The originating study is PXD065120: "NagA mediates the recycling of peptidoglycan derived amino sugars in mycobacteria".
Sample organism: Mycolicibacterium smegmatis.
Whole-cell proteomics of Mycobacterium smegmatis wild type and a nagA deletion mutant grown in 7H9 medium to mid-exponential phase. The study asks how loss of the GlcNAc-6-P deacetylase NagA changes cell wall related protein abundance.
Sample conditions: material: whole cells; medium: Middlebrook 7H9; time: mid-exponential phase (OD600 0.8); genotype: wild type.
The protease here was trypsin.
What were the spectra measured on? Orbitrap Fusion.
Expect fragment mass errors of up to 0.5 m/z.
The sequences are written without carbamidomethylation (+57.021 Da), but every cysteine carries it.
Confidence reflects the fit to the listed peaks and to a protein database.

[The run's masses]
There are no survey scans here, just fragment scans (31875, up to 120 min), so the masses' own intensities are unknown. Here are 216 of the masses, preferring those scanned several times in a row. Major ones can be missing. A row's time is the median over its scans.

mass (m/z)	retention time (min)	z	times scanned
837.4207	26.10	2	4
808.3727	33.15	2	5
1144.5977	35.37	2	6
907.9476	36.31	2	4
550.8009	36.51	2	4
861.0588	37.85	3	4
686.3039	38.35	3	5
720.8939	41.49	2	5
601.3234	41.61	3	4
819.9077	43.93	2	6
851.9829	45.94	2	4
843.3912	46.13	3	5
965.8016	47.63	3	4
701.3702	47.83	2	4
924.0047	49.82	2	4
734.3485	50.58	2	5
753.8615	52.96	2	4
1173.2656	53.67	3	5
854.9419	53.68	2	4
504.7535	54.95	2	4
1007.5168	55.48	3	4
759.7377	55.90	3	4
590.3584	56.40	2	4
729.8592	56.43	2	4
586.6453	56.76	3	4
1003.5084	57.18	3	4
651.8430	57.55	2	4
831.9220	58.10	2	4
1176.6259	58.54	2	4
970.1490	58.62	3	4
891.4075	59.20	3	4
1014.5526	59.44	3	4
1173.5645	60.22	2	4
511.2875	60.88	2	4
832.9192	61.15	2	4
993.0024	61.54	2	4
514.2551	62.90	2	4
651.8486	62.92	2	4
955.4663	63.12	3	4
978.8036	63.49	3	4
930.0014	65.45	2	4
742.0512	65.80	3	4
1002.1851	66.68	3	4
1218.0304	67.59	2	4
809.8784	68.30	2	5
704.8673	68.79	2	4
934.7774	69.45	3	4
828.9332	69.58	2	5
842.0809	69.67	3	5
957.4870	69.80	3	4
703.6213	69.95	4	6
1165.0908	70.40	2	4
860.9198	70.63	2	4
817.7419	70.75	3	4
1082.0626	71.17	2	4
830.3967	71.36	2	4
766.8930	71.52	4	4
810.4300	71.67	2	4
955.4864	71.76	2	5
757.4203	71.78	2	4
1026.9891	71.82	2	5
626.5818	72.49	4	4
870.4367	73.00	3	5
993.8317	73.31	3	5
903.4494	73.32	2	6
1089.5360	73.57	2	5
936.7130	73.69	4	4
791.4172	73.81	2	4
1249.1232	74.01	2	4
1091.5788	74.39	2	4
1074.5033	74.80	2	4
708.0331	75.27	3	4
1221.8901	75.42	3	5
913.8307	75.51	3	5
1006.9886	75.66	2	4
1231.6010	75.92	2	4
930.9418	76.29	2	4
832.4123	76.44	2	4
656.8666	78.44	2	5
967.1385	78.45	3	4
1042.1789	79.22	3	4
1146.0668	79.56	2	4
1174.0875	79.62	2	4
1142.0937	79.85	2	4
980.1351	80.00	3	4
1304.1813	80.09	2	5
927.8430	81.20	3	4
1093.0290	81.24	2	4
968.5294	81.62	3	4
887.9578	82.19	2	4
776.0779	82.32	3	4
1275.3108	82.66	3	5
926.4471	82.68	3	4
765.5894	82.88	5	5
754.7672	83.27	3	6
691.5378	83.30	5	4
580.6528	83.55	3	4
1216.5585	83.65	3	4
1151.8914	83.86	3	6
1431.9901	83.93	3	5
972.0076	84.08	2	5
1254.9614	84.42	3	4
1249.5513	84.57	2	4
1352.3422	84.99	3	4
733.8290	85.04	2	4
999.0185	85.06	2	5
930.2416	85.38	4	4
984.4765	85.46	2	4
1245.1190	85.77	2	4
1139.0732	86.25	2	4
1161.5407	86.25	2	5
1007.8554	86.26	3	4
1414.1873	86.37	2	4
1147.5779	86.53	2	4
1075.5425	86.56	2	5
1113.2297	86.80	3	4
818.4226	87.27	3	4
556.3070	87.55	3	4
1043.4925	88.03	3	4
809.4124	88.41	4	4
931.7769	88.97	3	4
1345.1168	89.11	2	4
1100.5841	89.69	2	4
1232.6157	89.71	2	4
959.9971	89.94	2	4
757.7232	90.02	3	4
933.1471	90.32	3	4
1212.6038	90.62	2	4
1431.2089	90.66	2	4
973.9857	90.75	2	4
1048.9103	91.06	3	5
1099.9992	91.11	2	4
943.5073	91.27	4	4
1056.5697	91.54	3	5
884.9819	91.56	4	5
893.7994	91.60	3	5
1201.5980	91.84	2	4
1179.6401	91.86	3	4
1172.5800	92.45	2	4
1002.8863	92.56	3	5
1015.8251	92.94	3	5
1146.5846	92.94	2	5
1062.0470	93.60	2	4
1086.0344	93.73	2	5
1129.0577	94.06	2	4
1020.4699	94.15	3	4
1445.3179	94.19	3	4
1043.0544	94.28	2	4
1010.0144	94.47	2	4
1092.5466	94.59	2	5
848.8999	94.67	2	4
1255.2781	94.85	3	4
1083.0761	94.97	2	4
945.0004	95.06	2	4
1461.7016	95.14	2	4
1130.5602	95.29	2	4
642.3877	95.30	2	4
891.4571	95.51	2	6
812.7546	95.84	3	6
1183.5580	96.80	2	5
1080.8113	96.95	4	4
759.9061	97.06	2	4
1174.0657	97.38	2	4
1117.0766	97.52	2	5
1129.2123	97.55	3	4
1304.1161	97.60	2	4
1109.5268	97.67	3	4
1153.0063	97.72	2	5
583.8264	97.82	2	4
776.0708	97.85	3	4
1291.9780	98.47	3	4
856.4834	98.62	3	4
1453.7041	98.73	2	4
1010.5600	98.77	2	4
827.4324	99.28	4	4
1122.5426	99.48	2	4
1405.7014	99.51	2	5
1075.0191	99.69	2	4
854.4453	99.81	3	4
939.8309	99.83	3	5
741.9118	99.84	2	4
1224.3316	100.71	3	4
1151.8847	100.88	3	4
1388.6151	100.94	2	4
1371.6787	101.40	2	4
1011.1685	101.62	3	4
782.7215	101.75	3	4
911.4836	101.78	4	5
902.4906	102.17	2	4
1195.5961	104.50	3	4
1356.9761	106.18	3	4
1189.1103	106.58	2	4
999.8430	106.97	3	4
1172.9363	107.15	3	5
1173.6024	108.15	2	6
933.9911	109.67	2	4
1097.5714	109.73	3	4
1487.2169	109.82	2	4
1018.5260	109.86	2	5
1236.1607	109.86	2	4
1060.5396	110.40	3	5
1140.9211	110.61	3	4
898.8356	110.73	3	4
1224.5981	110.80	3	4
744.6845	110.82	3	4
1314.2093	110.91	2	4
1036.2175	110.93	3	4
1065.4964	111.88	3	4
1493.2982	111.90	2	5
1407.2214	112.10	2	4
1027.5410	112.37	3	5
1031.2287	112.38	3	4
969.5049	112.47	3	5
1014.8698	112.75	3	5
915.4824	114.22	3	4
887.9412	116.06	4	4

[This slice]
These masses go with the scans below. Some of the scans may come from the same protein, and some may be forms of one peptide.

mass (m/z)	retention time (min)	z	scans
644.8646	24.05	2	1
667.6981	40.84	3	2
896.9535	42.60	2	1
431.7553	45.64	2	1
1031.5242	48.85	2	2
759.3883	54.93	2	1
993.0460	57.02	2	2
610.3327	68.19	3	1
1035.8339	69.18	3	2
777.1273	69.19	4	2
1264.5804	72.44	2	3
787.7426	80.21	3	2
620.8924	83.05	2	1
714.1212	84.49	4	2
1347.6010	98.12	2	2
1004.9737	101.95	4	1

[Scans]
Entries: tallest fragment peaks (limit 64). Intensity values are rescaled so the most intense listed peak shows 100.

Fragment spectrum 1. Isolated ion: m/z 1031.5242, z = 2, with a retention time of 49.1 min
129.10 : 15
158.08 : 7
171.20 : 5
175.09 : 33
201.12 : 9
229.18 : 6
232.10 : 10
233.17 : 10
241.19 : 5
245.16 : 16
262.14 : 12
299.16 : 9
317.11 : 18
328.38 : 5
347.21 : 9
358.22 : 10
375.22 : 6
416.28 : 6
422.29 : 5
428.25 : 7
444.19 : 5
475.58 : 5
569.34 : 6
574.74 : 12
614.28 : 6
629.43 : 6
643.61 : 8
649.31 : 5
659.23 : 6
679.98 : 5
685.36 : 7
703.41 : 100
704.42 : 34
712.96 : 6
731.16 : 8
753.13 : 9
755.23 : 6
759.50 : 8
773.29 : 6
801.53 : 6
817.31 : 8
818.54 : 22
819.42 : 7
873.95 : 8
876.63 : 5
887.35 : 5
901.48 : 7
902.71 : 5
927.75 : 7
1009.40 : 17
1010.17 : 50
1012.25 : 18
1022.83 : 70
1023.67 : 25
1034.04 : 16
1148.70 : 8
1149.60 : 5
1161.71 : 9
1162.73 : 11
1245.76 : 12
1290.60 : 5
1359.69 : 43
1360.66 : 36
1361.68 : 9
First choice: STQLGREETLEDTGAVLSR
Confidence: 99%
From: Ornithine carbamoyltransferase (argF, A0QYS8)
Ions assigned: 158.08 y1-NH3 | 171.20 b2-H2O | 175.09 y1 | 245.16 y2-NH3 | 262.14 y2 | 299.16 b3-H2O | 317.11 b3 | 358.22 y3-NH3 | 375.22 y3 | 685.36 y7-H2O | 703.41 y7 | 704.42 y7 13C | 755.23 b7-NH3 | 759.50 b14++ | 801.53 y8-NH3 | 817.31 y15++ | 818.54 y8 | 819.42 y8 13C | 873.95 y16++ | 901.48 b8 | 1022.83 p-H2O++ | 1161.71 y11 | 1290.60 y12 | 1359.69 b12 | 1360.66 b12 13C

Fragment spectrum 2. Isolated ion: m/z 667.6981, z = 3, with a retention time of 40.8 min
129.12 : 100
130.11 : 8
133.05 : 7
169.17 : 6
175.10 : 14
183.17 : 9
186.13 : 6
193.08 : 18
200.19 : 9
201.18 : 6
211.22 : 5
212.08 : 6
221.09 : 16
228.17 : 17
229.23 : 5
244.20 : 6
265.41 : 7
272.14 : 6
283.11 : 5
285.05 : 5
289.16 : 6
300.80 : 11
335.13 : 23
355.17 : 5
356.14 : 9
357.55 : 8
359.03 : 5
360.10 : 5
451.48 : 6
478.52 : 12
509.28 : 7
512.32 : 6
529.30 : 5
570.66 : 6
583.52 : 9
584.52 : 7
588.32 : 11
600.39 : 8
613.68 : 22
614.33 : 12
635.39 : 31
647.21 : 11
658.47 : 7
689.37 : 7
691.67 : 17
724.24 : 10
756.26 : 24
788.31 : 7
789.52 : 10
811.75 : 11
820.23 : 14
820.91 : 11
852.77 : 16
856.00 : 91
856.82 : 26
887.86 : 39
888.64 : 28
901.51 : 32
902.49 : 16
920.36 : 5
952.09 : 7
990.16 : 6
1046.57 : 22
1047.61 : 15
First choice: VKAQEIM[Oxidation]TELEIAPTRR
Confidence: 99%
From: Integration host factor (mIHF, A0QWS8)
Ions assigned: 175.10 y1 | 200.19 a2 | 211.22 b2-NH3 | 228.17 b2 | 265.41 y4++ | 300.80 y5++ | 335.13 b6++ | 357.55 y6++ | 478.52 y8++ | 512.32 y4-NH3 | 529.30 y4 | 600.39 y5 | 887.86 y15++ | 1046.57 b9 | 1047.61 b9 13C

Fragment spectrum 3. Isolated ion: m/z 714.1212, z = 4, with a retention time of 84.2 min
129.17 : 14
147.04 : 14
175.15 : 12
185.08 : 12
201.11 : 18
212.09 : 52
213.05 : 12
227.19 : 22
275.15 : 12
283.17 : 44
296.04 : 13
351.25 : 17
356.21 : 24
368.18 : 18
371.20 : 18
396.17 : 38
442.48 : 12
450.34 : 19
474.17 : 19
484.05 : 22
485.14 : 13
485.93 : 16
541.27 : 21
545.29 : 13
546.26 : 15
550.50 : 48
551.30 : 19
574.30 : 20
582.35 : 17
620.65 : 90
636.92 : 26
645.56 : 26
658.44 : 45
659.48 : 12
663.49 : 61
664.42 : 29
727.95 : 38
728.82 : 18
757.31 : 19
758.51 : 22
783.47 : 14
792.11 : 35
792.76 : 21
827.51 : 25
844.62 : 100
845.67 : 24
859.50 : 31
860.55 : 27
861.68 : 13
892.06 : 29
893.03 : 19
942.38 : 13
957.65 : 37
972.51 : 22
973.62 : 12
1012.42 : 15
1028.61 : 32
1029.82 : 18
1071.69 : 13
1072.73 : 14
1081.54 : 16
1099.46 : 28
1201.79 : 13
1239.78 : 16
First choice: HFLRDDDLSPEEQAEVLTLAADLKK
Confidence: 99%
From: Ornithine carbamoyltransferase (argF, A0QYS8)
Ions assigned: 147.04 y1 | 275.15 y2 | 371.20 y3-NH3 | 450.34 b7++ | 550.50 b9++ | 574.30 y5 | 645.56 y6 | 663.49 b11++ | 727.95 b12++ | 758.51 y7 | 792.11 b13++ | 827.51 b14++ | 859.50 y8 | 892.06 b15++ | 972.51 y9 | 973.62 y9 13C | 1012.42 b8 | 1071.69 y10 | 1081.54 b9-H2O | 1099.46 b9

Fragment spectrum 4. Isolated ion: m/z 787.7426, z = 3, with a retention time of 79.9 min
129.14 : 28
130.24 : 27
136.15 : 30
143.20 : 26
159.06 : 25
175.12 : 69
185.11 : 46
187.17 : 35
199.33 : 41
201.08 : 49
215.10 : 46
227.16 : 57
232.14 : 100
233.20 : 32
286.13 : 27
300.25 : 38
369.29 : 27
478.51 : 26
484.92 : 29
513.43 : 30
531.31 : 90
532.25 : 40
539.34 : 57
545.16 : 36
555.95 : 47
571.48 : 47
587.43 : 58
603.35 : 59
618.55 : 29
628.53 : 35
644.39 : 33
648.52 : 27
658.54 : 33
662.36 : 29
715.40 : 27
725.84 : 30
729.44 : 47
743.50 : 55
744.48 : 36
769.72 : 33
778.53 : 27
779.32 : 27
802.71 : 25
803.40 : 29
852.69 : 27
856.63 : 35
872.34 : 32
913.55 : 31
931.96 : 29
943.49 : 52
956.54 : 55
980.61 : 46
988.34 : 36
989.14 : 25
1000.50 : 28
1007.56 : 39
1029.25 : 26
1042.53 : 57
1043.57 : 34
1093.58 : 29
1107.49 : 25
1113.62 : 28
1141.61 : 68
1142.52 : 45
First choice: TRFSFEMGIAQLGGHAIVVDGR
Confidence: 90%
From: Ornithine carbamoyltransferase (argF, A0QYS8)
Ions assigned: 175.12 y1 | 232.14 y2 | 545.16 b15+++ or y5 | 658.54 y6 | 729.44 y7 | 852.69 b16++ | 956.54 b8 | 980.61 y10 | 1093.58 y11

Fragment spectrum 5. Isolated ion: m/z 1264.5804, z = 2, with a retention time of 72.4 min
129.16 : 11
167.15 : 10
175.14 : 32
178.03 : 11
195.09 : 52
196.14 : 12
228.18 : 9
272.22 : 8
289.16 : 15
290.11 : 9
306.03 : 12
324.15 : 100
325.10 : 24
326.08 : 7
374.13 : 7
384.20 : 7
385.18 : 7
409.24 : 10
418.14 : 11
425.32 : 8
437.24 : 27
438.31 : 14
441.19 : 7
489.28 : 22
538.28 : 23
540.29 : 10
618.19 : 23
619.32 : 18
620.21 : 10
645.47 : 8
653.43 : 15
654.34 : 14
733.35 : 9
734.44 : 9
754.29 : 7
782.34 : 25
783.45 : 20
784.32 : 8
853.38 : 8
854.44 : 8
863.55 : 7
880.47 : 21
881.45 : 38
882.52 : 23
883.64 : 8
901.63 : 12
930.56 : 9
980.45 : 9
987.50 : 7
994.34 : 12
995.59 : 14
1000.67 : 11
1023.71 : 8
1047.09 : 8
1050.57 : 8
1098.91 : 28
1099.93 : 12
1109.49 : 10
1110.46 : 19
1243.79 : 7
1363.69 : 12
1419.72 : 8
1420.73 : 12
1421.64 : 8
First choice: GHEITDEVIDGPQSAVFDEAENR
Confidence: 99%
From: Ornithine carbamoyltransferase (argF, A0QYS8)
Ions assigned: 167.15 a2 | 175.14 y1 | 178.03 b2-NH3 | 195.09 b2 | 272.22 y2-NH3 | 289.16 y2 | 324.15 b3 | 409.24 a4 | 418.14 y3 | 437.24 b4 | 489.28 y4 | 538.28 b5 | 618.19 y5 | 653.43 b6 | 733.35 y6 | 754.29 a7 | 782.34 b7 | 853.38 a8 | 863.55 b8-H2O | 880.47 y7 | 881.45 b8 | 882.52 b8 13C | 1050.57 y9 | 1109.49 b10 | 1363.69 a13 | 1419.72 y13

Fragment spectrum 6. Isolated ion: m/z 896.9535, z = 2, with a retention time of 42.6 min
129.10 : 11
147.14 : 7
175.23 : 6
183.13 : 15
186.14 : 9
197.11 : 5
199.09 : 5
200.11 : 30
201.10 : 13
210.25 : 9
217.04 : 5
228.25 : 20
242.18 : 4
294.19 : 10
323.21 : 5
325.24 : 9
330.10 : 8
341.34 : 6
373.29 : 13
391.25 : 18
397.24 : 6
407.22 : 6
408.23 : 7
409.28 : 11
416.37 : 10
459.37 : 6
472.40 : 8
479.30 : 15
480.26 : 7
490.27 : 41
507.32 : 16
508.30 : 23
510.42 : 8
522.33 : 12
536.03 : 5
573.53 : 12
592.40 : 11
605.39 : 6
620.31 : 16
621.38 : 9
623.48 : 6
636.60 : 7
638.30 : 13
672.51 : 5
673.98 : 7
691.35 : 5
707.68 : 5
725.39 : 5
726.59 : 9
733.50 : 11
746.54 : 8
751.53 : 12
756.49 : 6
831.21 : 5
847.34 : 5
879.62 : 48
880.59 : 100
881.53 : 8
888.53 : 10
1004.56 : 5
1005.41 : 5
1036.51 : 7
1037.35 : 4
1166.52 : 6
First choice: QVLTDAETDEVLGKM[Oxidation]K
Confidence: 99%
From: Integration host factor (mIHF, A0QWS8)
Ions assigned: 129.10 y1-H2O | 147.14 y1 | 200.11 a2 | 210.25 b2-H2O | 228.25 b2 | 294.19 y2 | 323.21 b3-H2O | 341.34 b3 | 479.30 y4 | 592.40 y5 | 691.35 y6 | 1036.51 y9 | 1037.35 y9 13C

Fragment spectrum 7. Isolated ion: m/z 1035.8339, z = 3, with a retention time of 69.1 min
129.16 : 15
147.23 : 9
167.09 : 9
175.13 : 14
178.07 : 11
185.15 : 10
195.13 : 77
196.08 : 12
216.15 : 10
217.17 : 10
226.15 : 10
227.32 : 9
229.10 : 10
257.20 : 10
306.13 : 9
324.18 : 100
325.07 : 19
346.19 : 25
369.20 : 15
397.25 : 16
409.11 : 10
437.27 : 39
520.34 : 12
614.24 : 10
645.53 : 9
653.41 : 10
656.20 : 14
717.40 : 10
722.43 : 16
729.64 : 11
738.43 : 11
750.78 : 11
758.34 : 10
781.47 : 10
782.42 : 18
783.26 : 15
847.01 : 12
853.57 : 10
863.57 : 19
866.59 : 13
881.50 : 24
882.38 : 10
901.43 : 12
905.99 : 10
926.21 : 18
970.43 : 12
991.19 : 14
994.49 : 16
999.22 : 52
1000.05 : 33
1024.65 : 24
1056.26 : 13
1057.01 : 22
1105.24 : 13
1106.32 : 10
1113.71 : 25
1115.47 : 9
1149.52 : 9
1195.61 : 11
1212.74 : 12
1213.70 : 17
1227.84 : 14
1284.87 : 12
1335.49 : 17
Against scan 5, this peptide measures about 577.33 Da heavier. The peaks in common include scan 5's b2, b3, b4, b6, b7 and b8. Moved by the same mass: that scan's y2 to 866.59 (y7 here), y5 to 1195.61 (y10 here).
First choice: GHEITDEVIDGPQSAVFDEAENRLHAQK
Confidence: 99%
From: Ornithine carbamoyltransferase (argF, A0QYS8)
Ions assigned: 129.16 y1-H2O | 147.23 y1 | 167.09 a2 | 195.13 b2 | 257.20 y2-H2O | 306.13 b3-H2O | 324.18 b3 | 346.19 y3 | 437.27 b4 | 520.34 b5-H2O | 653.41 b6 | 729.64 y12++ | 782.42 b7 | 866.59 y7 | 881.50 b8 | 882.38 b8 13C | 970.43 y17++ | 994.49 b9 | 999.22 y18++ | 1056.26 b20++ | 1057.01 y19++ | 1195.61 y10 | 1284.87 y23++ | 1335.49 y24++

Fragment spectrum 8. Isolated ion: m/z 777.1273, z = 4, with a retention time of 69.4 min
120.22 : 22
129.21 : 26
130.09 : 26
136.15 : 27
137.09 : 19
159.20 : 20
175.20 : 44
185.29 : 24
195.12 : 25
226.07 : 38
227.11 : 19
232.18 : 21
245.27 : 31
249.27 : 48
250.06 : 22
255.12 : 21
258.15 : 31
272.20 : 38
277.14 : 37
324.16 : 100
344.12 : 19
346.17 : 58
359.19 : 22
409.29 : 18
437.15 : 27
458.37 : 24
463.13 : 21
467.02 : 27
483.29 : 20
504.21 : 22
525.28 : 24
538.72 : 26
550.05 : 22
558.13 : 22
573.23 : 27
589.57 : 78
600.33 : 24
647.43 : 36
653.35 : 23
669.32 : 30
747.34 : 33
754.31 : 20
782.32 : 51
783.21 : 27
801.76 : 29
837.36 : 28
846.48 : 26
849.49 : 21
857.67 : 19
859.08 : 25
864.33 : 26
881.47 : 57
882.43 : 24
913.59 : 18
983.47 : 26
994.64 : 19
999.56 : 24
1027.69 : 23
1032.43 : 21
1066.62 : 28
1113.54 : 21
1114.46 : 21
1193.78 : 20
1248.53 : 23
The same neutral mass as scan 7, at another charge and at about the same time. Recurring here: scan 7's b2, b3, b4, b6, b7, b8, b9 and y3.
First choice: GHEITDEVIDGPQSAVFDEAENRLHAQK
Confidence: 99%
From: Ornithine carbamoyltransferase (argF, A0QYS8)
Ions assigned: 120.22 F immonium | 195.12 b2 | 258.15 y2-NH3 | 324.16 b3 | 346.17 y3 | 437.15 b4 | 483.29 y4 | 647.43 y17+++ | 653.35 b6 | 754.31 a7 | 782.32 b7 | 783.21 b7 13C | 881.47 b8 | 882.43 b8 13C | 994.64 b9 | 1066.62 y9 | 1113.54 y20++

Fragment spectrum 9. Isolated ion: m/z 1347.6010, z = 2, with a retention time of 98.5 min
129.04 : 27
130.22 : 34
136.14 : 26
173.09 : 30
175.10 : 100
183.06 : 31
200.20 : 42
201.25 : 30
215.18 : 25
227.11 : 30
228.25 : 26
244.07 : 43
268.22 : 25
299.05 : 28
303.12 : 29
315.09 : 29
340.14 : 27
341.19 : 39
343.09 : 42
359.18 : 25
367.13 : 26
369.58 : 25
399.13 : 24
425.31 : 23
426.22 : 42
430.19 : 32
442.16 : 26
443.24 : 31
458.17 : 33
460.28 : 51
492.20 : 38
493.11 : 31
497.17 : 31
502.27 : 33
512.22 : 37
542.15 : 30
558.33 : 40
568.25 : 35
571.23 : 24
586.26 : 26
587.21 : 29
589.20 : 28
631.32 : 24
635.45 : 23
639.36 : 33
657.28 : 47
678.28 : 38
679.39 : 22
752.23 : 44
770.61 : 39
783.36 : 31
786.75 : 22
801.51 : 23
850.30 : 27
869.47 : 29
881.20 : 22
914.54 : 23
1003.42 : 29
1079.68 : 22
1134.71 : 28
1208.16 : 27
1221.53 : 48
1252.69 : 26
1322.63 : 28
First choice: AGADGADVLVTDTWTSMGQENDGLDR
Confidence: 99%
From: Ornithine carbamoyltransferase (argF, A0QYS8)
Ions assigned: 129.04 b2 | 175.10 y1 | 200.20 b3 | 315.09 b4 | 425.31 b6-H2O | 443.24 b6 | 460.28 y4 | 558.33 b7 | 639.36 b8-H2O | 657.28 b8 | 869.47 b10 | 1003.42 y9 | 1134.71 y10 | 1221.53 y11 | 1322.63 y12

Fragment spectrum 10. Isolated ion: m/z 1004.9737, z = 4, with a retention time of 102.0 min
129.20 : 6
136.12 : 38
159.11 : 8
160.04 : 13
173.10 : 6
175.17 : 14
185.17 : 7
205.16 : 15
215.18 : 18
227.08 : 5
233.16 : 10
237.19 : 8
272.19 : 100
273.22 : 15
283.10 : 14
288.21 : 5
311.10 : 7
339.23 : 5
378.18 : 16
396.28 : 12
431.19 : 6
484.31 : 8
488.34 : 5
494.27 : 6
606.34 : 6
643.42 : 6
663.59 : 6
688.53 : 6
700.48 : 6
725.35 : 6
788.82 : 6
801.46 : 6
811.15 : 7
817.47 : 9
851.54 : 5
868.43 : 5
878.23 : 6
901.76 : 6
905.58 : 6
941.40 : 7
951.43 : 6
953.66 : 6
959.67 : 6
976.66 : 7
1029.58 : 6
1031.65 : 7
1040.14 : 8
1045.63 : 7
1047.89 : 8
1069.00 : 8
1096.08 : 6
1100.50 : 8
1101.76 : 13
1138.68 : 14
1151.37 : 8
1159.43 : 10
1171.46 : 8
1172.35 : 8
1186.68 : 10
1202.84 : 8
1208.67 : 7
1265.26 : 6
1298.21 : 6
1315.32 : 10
First choice: MTYFGDGANNMAHSLMLGGVTAGVHVTIAAPDGFEPDPR
Confidence: 90%
From: Ornithine carbamoyltransferase (argF, A0QYS8)
Ions assigned: 136.12 Y immonium | 175.17 y1 | 205.16 a2 | 215.18 b2-H2O | 233.16 b2 | 272.19 y2 | 378.18 b3-H2O | 396.28 b3 | 484.31 y4 | 817.47 y7 | 1029.58 y9 | 1100.50 y10 | 1101.76 y33+++ | 1138.68 y23++ | 1171.46 y11

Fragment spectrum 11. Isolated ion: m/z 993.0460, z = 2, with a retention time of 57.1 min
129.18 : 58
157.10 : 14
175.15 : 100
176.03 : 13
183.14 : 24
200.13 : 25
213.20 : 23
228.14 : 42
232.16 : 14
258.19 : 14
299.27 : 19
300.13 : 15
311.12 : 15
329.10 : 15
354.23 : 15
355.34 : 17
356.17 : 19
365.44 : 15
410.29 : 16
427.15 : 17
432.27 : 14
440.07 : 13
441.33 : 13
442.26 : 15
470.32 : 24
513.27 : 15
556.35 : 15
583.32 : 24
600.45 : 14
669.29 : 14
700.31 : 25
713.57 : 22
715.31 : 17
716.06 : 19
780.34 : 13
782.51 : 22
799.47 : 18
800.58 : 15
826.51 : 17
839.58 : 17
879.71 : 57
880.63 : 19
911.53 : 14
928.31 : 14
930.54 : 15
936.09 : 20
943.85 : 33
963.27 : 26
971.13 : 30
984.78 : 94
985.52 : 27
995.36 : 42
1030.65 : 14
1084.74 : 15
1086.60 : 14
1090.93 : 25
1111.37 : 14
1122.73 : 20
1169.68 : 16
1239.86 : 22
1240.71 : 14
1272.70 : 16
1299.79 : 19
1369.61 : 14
Compared with scan 2, the neutral mass is about 16.00 Da lighter. Shared peaks include scan 2's b2, y1 and y5. Moved by the same mass, divided by the ion's charge: scan 2's b9 to 1030.65, y15++ to 879.71.
First choice: VKAQEIMTELEIAPTRR
Confidence: 99%
From: Integration host factor (mIHF, A0QWS8)
Ions assigned: 157.10 y1-H2O | 175.15 y1 | 200.13 a2 | 228.14 b2 | 299.27 b3 | 410.29 b4-NH3 | 427.15 b4 | 432.27 y3 | 556.35 b5 | 583.32 y5-NH3 | 600.45 y5 | 669.29 b6 | 713.57 y6 | 782.51 b7-H2O | 879.71 y15++ | 943.85 y16++ | 1030.65 b9 | 1084.74 y9 | 1272.70 b11 | 1299.79 y11-NH3

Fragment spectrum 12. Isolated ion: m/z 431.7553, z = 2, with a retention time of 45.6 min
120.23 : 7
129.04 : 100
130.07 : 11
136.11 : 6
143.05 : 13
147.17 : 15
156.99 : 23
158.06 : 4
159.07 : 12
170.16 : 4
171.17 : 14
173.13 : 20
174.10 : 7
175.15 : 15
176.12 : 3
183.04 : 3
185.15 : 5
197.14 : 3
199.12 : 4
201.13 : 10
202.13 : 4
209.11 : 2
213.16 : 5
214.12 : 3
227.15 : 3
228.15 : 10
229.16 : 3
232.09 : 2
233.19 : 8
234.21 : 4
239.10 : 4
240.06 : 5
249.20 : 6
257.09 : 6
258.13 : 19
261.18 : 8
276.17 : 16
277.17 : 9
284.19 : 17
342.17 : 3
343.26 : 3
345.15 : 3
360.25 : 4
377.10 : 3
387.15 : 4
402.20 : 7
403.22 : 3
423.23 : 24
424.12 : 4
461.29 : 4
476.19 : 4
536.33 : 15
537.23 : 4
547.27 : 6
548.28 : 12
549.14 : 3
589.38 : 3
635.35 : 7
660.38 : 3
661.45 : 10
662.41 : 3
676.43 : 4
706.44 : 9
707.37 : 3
First choice: GVAVIFEK
Confidence: 99%
From: Ornithine carbamoyltransferase (argF, A0QYS8)
Ions assigned: 129.04 a2 | 147.17 y1 | 156.99 b2 | 228.15 b3 | 258.13 y2-H2O | 276.17 y2 | 423.23 y3 | 424.12 y3 13C | 536.33 y4 | 537.23 y4 13C | 635.35 y5 | 706.44 y6 | 707.37 y6 13C

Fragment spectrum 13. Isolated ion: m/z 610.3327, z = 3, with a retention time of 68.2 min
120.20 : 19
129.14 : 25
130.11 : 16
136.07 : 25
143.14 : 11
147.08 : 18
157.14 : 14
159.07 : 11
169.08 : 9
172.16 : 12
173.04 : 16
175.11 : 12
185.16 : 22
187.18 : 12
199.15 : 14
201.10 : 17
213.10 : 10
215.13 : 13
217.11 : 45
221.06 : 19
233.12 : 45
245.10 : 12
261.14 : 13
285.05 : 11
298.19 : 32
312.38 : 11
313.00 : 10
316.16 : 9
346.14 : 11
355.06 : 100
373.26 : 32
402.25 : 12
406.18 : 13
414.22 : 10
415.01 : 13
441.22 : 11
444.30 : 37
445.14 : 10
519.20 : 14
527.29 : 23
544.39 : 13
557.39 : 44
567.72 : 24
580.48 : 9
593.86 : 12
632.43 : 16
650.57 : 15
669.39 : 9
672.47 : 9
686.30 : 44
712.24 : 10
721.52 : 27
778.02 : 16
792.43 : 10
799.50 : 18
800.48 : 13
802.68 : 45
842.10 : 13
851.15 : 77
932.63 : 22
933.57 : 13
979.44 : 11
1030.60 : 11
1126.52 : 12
Compared with scan 11, the neutral mass is about 156.10 Da lighter. The peaks in common include that scan's b6, b9 and y1. Shifted by that mass: scan 11's y5 to 444.30 (y4 here), y6 to 557.39 (y5 here).
First choice: VKAQEIMTELEIAPTR
Confidence: 99%
From: Integration host factor (mIHF, A0QWS8)
Ions assigned: 157.14 y1-H2O | 175.11 y1 | 187.18 y3++ | 373.26 y3 | 444.30 y4 | 445.14 y4 13C | 557.39 y5 | 669.39 b6 | 686.30 y6 | 799.50 y7 | 1030.60 b9

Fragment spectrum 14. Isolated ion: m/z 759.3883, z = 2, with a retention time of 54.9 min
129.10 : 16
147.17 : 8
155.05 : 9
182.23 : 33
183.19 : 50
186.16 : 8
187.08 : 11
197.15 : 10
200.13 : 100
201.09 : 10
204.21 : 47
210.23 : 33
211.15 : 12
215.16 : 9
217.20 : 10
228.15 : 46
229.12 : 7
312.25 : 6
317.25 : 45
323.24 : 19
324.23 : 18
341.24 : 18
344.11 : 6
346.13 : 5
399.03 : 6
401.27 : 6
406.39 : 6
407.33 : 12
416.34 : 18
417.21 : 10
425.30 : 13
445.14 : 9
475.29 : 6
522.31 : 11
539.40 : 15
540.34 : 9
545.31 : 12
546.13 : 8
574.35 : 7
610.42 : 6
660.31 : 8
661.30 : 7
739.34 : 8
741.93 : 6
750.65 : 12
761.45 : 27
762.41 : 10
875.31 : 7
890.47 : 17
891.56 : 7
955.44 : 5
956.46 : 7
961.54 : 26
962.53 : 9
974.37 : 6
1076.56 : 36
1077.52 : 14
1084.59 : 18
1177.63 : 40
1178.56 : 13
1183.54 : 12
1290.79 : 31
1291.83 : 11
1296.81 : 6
Relative to scan 6, this peptide measures about 275.13 Da lighter. Shared peaks include scan 6's b2, b3 and y1. Moved by the same mass: scan 6's y4 to 204.21 (y2 here), y5 to 317.25 (y3 here), y6 to 416.34 (y4 here), y9 to 761.45 (y7 here).
First choice: QVLTDAETDEVLGK
Confidence: 99%
From: Integration host factor (mIHF, A0QWS8)
Ions assigned: 129.10 y1-H2O | 147.17 y1 | 186.16 y2-H2O | 187.08 y2-NH3 | 200.13 a2 | 204.21 y2 | 210.23 b2-H2O | 228.15 b2 | 317.25 y3 | 323.24 b3-H2O | 341.24 b3 | 416.34 y4 | 425.30 b4-NH3 | 539.40 b5-H2O | 545.31 y5 | 610.42 b6-H2O | 660.31 y6 | 739.34 b7-H2O | 750.65 p-H2O++ | 761.45 y7 | 762.41 y7 13C | 890.47 y8 | 891.56 y8 13C | 955.44 b9-H2O | 956.46 b9-NH3 | 961.54 y9 | 962.53 y9 13C | 1076.56 y10 | 1077.52 y10 13C | 1084.59 b10-H2O | 1177.63 y11 | 1178.56 y11 13C | 1183.54 b11-H2O | 1290.79 y12 | 1291.83 y12 13C | 1296.81 b12-H2O

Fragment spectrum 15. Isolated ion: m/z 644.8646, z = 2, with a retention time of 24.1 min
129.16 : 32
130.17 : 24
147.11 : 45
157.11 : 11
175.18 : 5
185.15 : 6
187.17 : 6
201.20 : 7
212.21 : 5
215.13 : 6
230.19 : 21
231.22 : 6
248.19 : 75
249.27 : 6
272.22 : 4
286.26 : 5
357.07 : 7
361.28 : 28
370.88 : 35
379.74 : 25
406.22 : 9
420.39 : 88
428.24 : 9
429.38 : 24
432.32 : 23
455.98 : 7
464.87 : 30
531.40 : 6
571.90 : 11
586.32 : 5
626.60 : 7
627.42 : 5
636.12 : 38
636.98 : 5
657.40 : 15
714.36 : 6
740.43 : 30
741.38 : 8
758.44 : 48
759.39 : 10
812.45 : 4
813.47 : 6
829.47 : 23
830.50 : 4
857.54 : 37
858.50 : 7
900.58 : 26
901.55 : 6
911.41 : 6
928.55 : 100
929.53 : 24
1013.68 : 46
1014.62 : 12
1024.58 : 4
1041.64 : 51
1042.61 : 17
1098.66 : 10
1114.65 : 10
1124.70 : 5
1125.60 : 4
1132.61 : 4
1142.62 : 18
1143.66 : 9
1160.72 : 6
First choice: RAAETGATVALTK
Confidence: 99%
From: Ornithine carbamoyltransferase (argF, A0QYS8)
Ions assigned: 129.16 a1 or y1-H2O | 147.11 y1 | 230.19 y2-H2O | 248.19 y2 | 361.28 y3 | 379.74 b8++ | 428.24 b4 | 429.38 b9++ | 432.32 y4 | 464.87 b10++ | 531.40 y5 | 571.90 b12++ | 586.32 b6 | 636.12 p-H2O++ | 657.40 b7 | 740.43 b8-H2O | 758.44 b8 | 759.39 b8 13C | 829.47 a9 | 857.54 b9 | 858.50 b9 13C | 900.58 a10 | 911.41 b10-NH3 | 928.55 b10 | 929.53 b10 13C | 1024.58 b11-NH3 | 1041.64 b11 | 1042.61 b11 13C | 1114.65 y12-H2O or a12 | 1124.70 b12-H2O | 1132.61 y12 | 1142.62 b12 | 1143.66 b12 13C

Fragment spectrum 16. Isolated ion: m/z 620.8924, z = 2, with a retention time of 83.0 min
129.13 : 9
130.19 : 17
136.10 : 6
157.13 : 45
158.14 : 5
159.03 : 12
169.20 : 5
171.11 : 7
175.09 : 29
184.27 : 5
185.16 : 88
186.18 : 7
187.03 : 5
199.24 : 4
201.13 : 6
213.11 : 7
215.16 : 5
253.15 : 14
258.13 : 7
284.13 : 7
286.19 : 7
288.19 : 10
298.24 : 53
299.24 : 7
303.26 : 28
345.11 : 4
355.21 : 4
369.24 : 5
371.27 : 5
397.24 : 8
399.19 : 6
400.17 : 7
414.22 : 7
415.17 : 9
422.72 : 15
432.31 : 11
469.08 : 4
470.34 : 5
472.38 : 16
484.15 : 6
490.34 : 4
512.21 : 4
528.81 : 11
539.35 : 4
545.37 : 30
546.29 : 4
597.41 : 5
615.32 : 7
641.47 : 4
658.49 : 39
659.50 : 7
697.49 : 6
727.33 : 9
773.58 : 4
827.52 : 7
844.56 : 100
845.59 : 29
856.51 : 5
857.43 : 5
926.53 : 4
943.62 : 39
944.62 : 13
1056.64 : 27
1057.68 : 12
First choice: ALLVWLLEKR
Confidence: 99%
From: Ornithine carbamoyltransferase (argF, A0QYS8)
Ions assigned: 157.13 a2 | 159.03 W immonium | 175.09 y1 | 185.16 b2 | 286.19 y2-NH3 | 298.24 b3 | 303.26 y2 | 369.24 a4 | 397.24 b4 | 415.17 y3-NH3 | 422.72 y6++ | 432.31 y3 | 472.38 y7++ | 528.81 y8++ | 545.37 y4 | 546.29 y4 13C | 641.47 y5-NH3 | 658.49 y5 | 659.50 y5 13C | 827.52 y6-NH3 | 844.56 y6 | 845.59 y6 13C | 926.53 y7-NH3 | 943.62 y7 | 944.62 y7 13C | 1056.64 y8 | 1057.68 y8 13C

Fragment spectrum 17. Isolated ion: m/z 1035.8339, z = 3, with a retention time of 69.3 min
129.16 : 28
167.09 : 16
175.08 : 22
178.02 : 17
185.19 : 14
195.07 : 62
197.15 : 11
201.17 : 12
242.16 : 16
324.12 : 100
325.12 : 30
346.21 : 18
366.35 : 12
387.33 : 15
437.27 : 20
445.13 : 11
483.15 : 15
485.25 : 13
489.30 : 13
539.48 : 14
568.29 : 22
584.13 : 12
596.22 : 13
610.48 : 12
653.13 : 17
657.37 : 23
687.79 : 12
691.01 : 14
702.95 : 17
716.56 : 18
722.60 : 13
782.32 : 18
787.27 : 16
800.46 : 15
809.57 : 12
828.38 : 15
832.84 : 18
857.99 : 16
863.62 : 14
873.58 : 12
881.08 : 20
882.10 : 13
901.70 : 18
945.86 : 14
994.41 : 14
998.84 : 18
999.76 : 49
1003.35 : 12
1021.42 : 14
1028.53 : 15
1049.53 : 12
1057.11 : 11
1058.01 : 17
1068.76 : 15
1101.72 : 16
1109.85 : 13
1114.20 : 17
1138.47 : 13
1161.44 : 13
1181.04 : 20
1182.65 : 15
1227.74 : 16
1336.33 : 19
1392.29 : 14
Same precursor as scan 7 and at about the same time. Recurring here: that scan's b2, b3, b4, b6, b7, b9, y3 and y18++.
First choice: GHEITDEVIDGPQSAVFDEAENRLHAQK
Confidence: 90%
From: Ornithine carbamoyltransferase (argF, A0QYS8)
Ions assigned: 167.09 a2 | 195.07 b2 | 242.16 y4++ | 324.12 b3 | 346.21 y3 | 437.27 b4 | 483.15 y4 | 596.22 y5 | 653.13 b6 | 782.32 b7 | 857.99 y15++ | 994.41 b9 | 998.84 y18++ | 1049.53 y9-NH3

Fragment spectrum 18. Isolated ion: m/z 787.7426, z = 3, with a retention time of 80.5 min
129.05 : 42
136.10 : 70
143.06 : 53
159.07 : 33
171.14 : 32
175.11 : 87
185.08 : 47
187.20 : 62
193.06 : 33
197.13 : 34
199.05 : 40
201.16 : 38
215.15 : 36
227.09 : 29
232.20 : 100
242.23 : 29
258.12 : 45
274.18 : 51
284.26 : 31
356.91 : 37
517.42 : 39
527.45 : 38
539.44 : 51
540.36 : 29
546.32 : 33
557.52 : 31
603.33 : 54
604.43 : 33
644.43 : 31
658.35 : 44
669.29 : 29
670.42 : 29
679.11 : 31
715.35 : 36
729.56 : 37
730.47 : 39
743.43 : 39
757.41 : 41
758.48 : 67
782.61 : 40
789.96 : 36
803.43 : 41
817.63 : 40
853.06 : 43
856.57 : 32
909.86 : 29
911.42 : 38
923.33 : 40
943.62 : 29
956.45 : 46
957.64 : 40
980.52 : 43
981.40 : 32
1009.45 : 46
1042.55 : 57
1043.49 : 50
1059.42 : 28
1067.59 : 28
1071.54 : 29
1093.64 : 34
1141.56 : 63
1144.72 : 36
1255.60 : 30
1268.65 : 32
Same precursor as scan 4. Shared peaks include scan 4's b8, y1, y2, y6, y7, y10 and y11.
First choice: TRFSFEMGIAQLGGHAIVVDGR
Confidence: 90%
From: Ornithine carbamoyltransferase (argF, A0QYS8)
Ions assigned: 175.11 y1 | 232.20 y2 | 258.12 b2 | 658.35 y6 | 729.56 y7 | 956.45 b8 | 980.52 y10 | 981.40 y10 13C | 1093.64 y11 | 1268.65 b11

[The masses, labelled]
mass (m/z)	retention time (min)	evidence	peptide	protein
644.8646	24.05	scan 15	RAAETGATVALTK	argF
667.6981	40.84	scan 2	VKAQEIM[Oxidation]TELEIAPTRR	mIHF
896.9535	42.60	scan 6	QVLTDAETDEVLGKM[Oxidation]K	mIHF
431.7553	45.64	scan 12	GVAVIFEK	argF
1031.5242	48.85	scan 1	STQLGREETLEDTGAVLSR	argF
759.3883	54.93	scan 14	QVLTDAETDEVLGK	mIHF
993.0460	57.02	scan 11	VKAQEIMTELEIAPTRR	mIHF
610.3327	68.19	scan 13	VKAQEIMTELEIAPTR	mIHF
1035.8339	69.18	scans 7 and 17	GHEITDEVIDGPQSAVFDEAENRLHAQK	argF
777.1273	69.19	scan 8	GHEITDEVIDGPQSAVFDEAENRLHAQK	argF
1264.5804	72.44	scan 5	GHEITDEVIDGPQSAVFDEAENR	argF
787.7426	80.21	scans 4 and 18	TRFSFEMGIAQLGGHAIVVDGR	argF
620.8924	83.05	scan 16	ALLVWLLEKR	argF
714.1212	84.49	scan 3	HFLRDDDLSPEEQAEVLTLAADLKK	argF
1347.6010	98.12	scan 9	AGADGADVLVTDTWTSMGQENDGLDR	argF
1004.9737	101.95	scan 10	MTYFGDGANNMAHSLMLGGVTAGVHVTIAAPDGFEPDPR	argF

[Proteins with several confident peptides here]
- Scans 1, 3, 4, 5, 7, 8, 9, 10, 12, 15, 16, 17 and 18: 10 peptides of Ornithine carbamoyltransferase (argF, A0QYS8). These scans cover residues 4-28, 41-48, 53-93, 151-189, 197-209, 213-238 and 270-307 of its 307 residues.
- Scans 2, 6, 11, 13 and 14: 4 peptides of Integration host factor (mIHF, A0QWS8). These scans cover residues 41-56 and 70-86 of its 105 residues.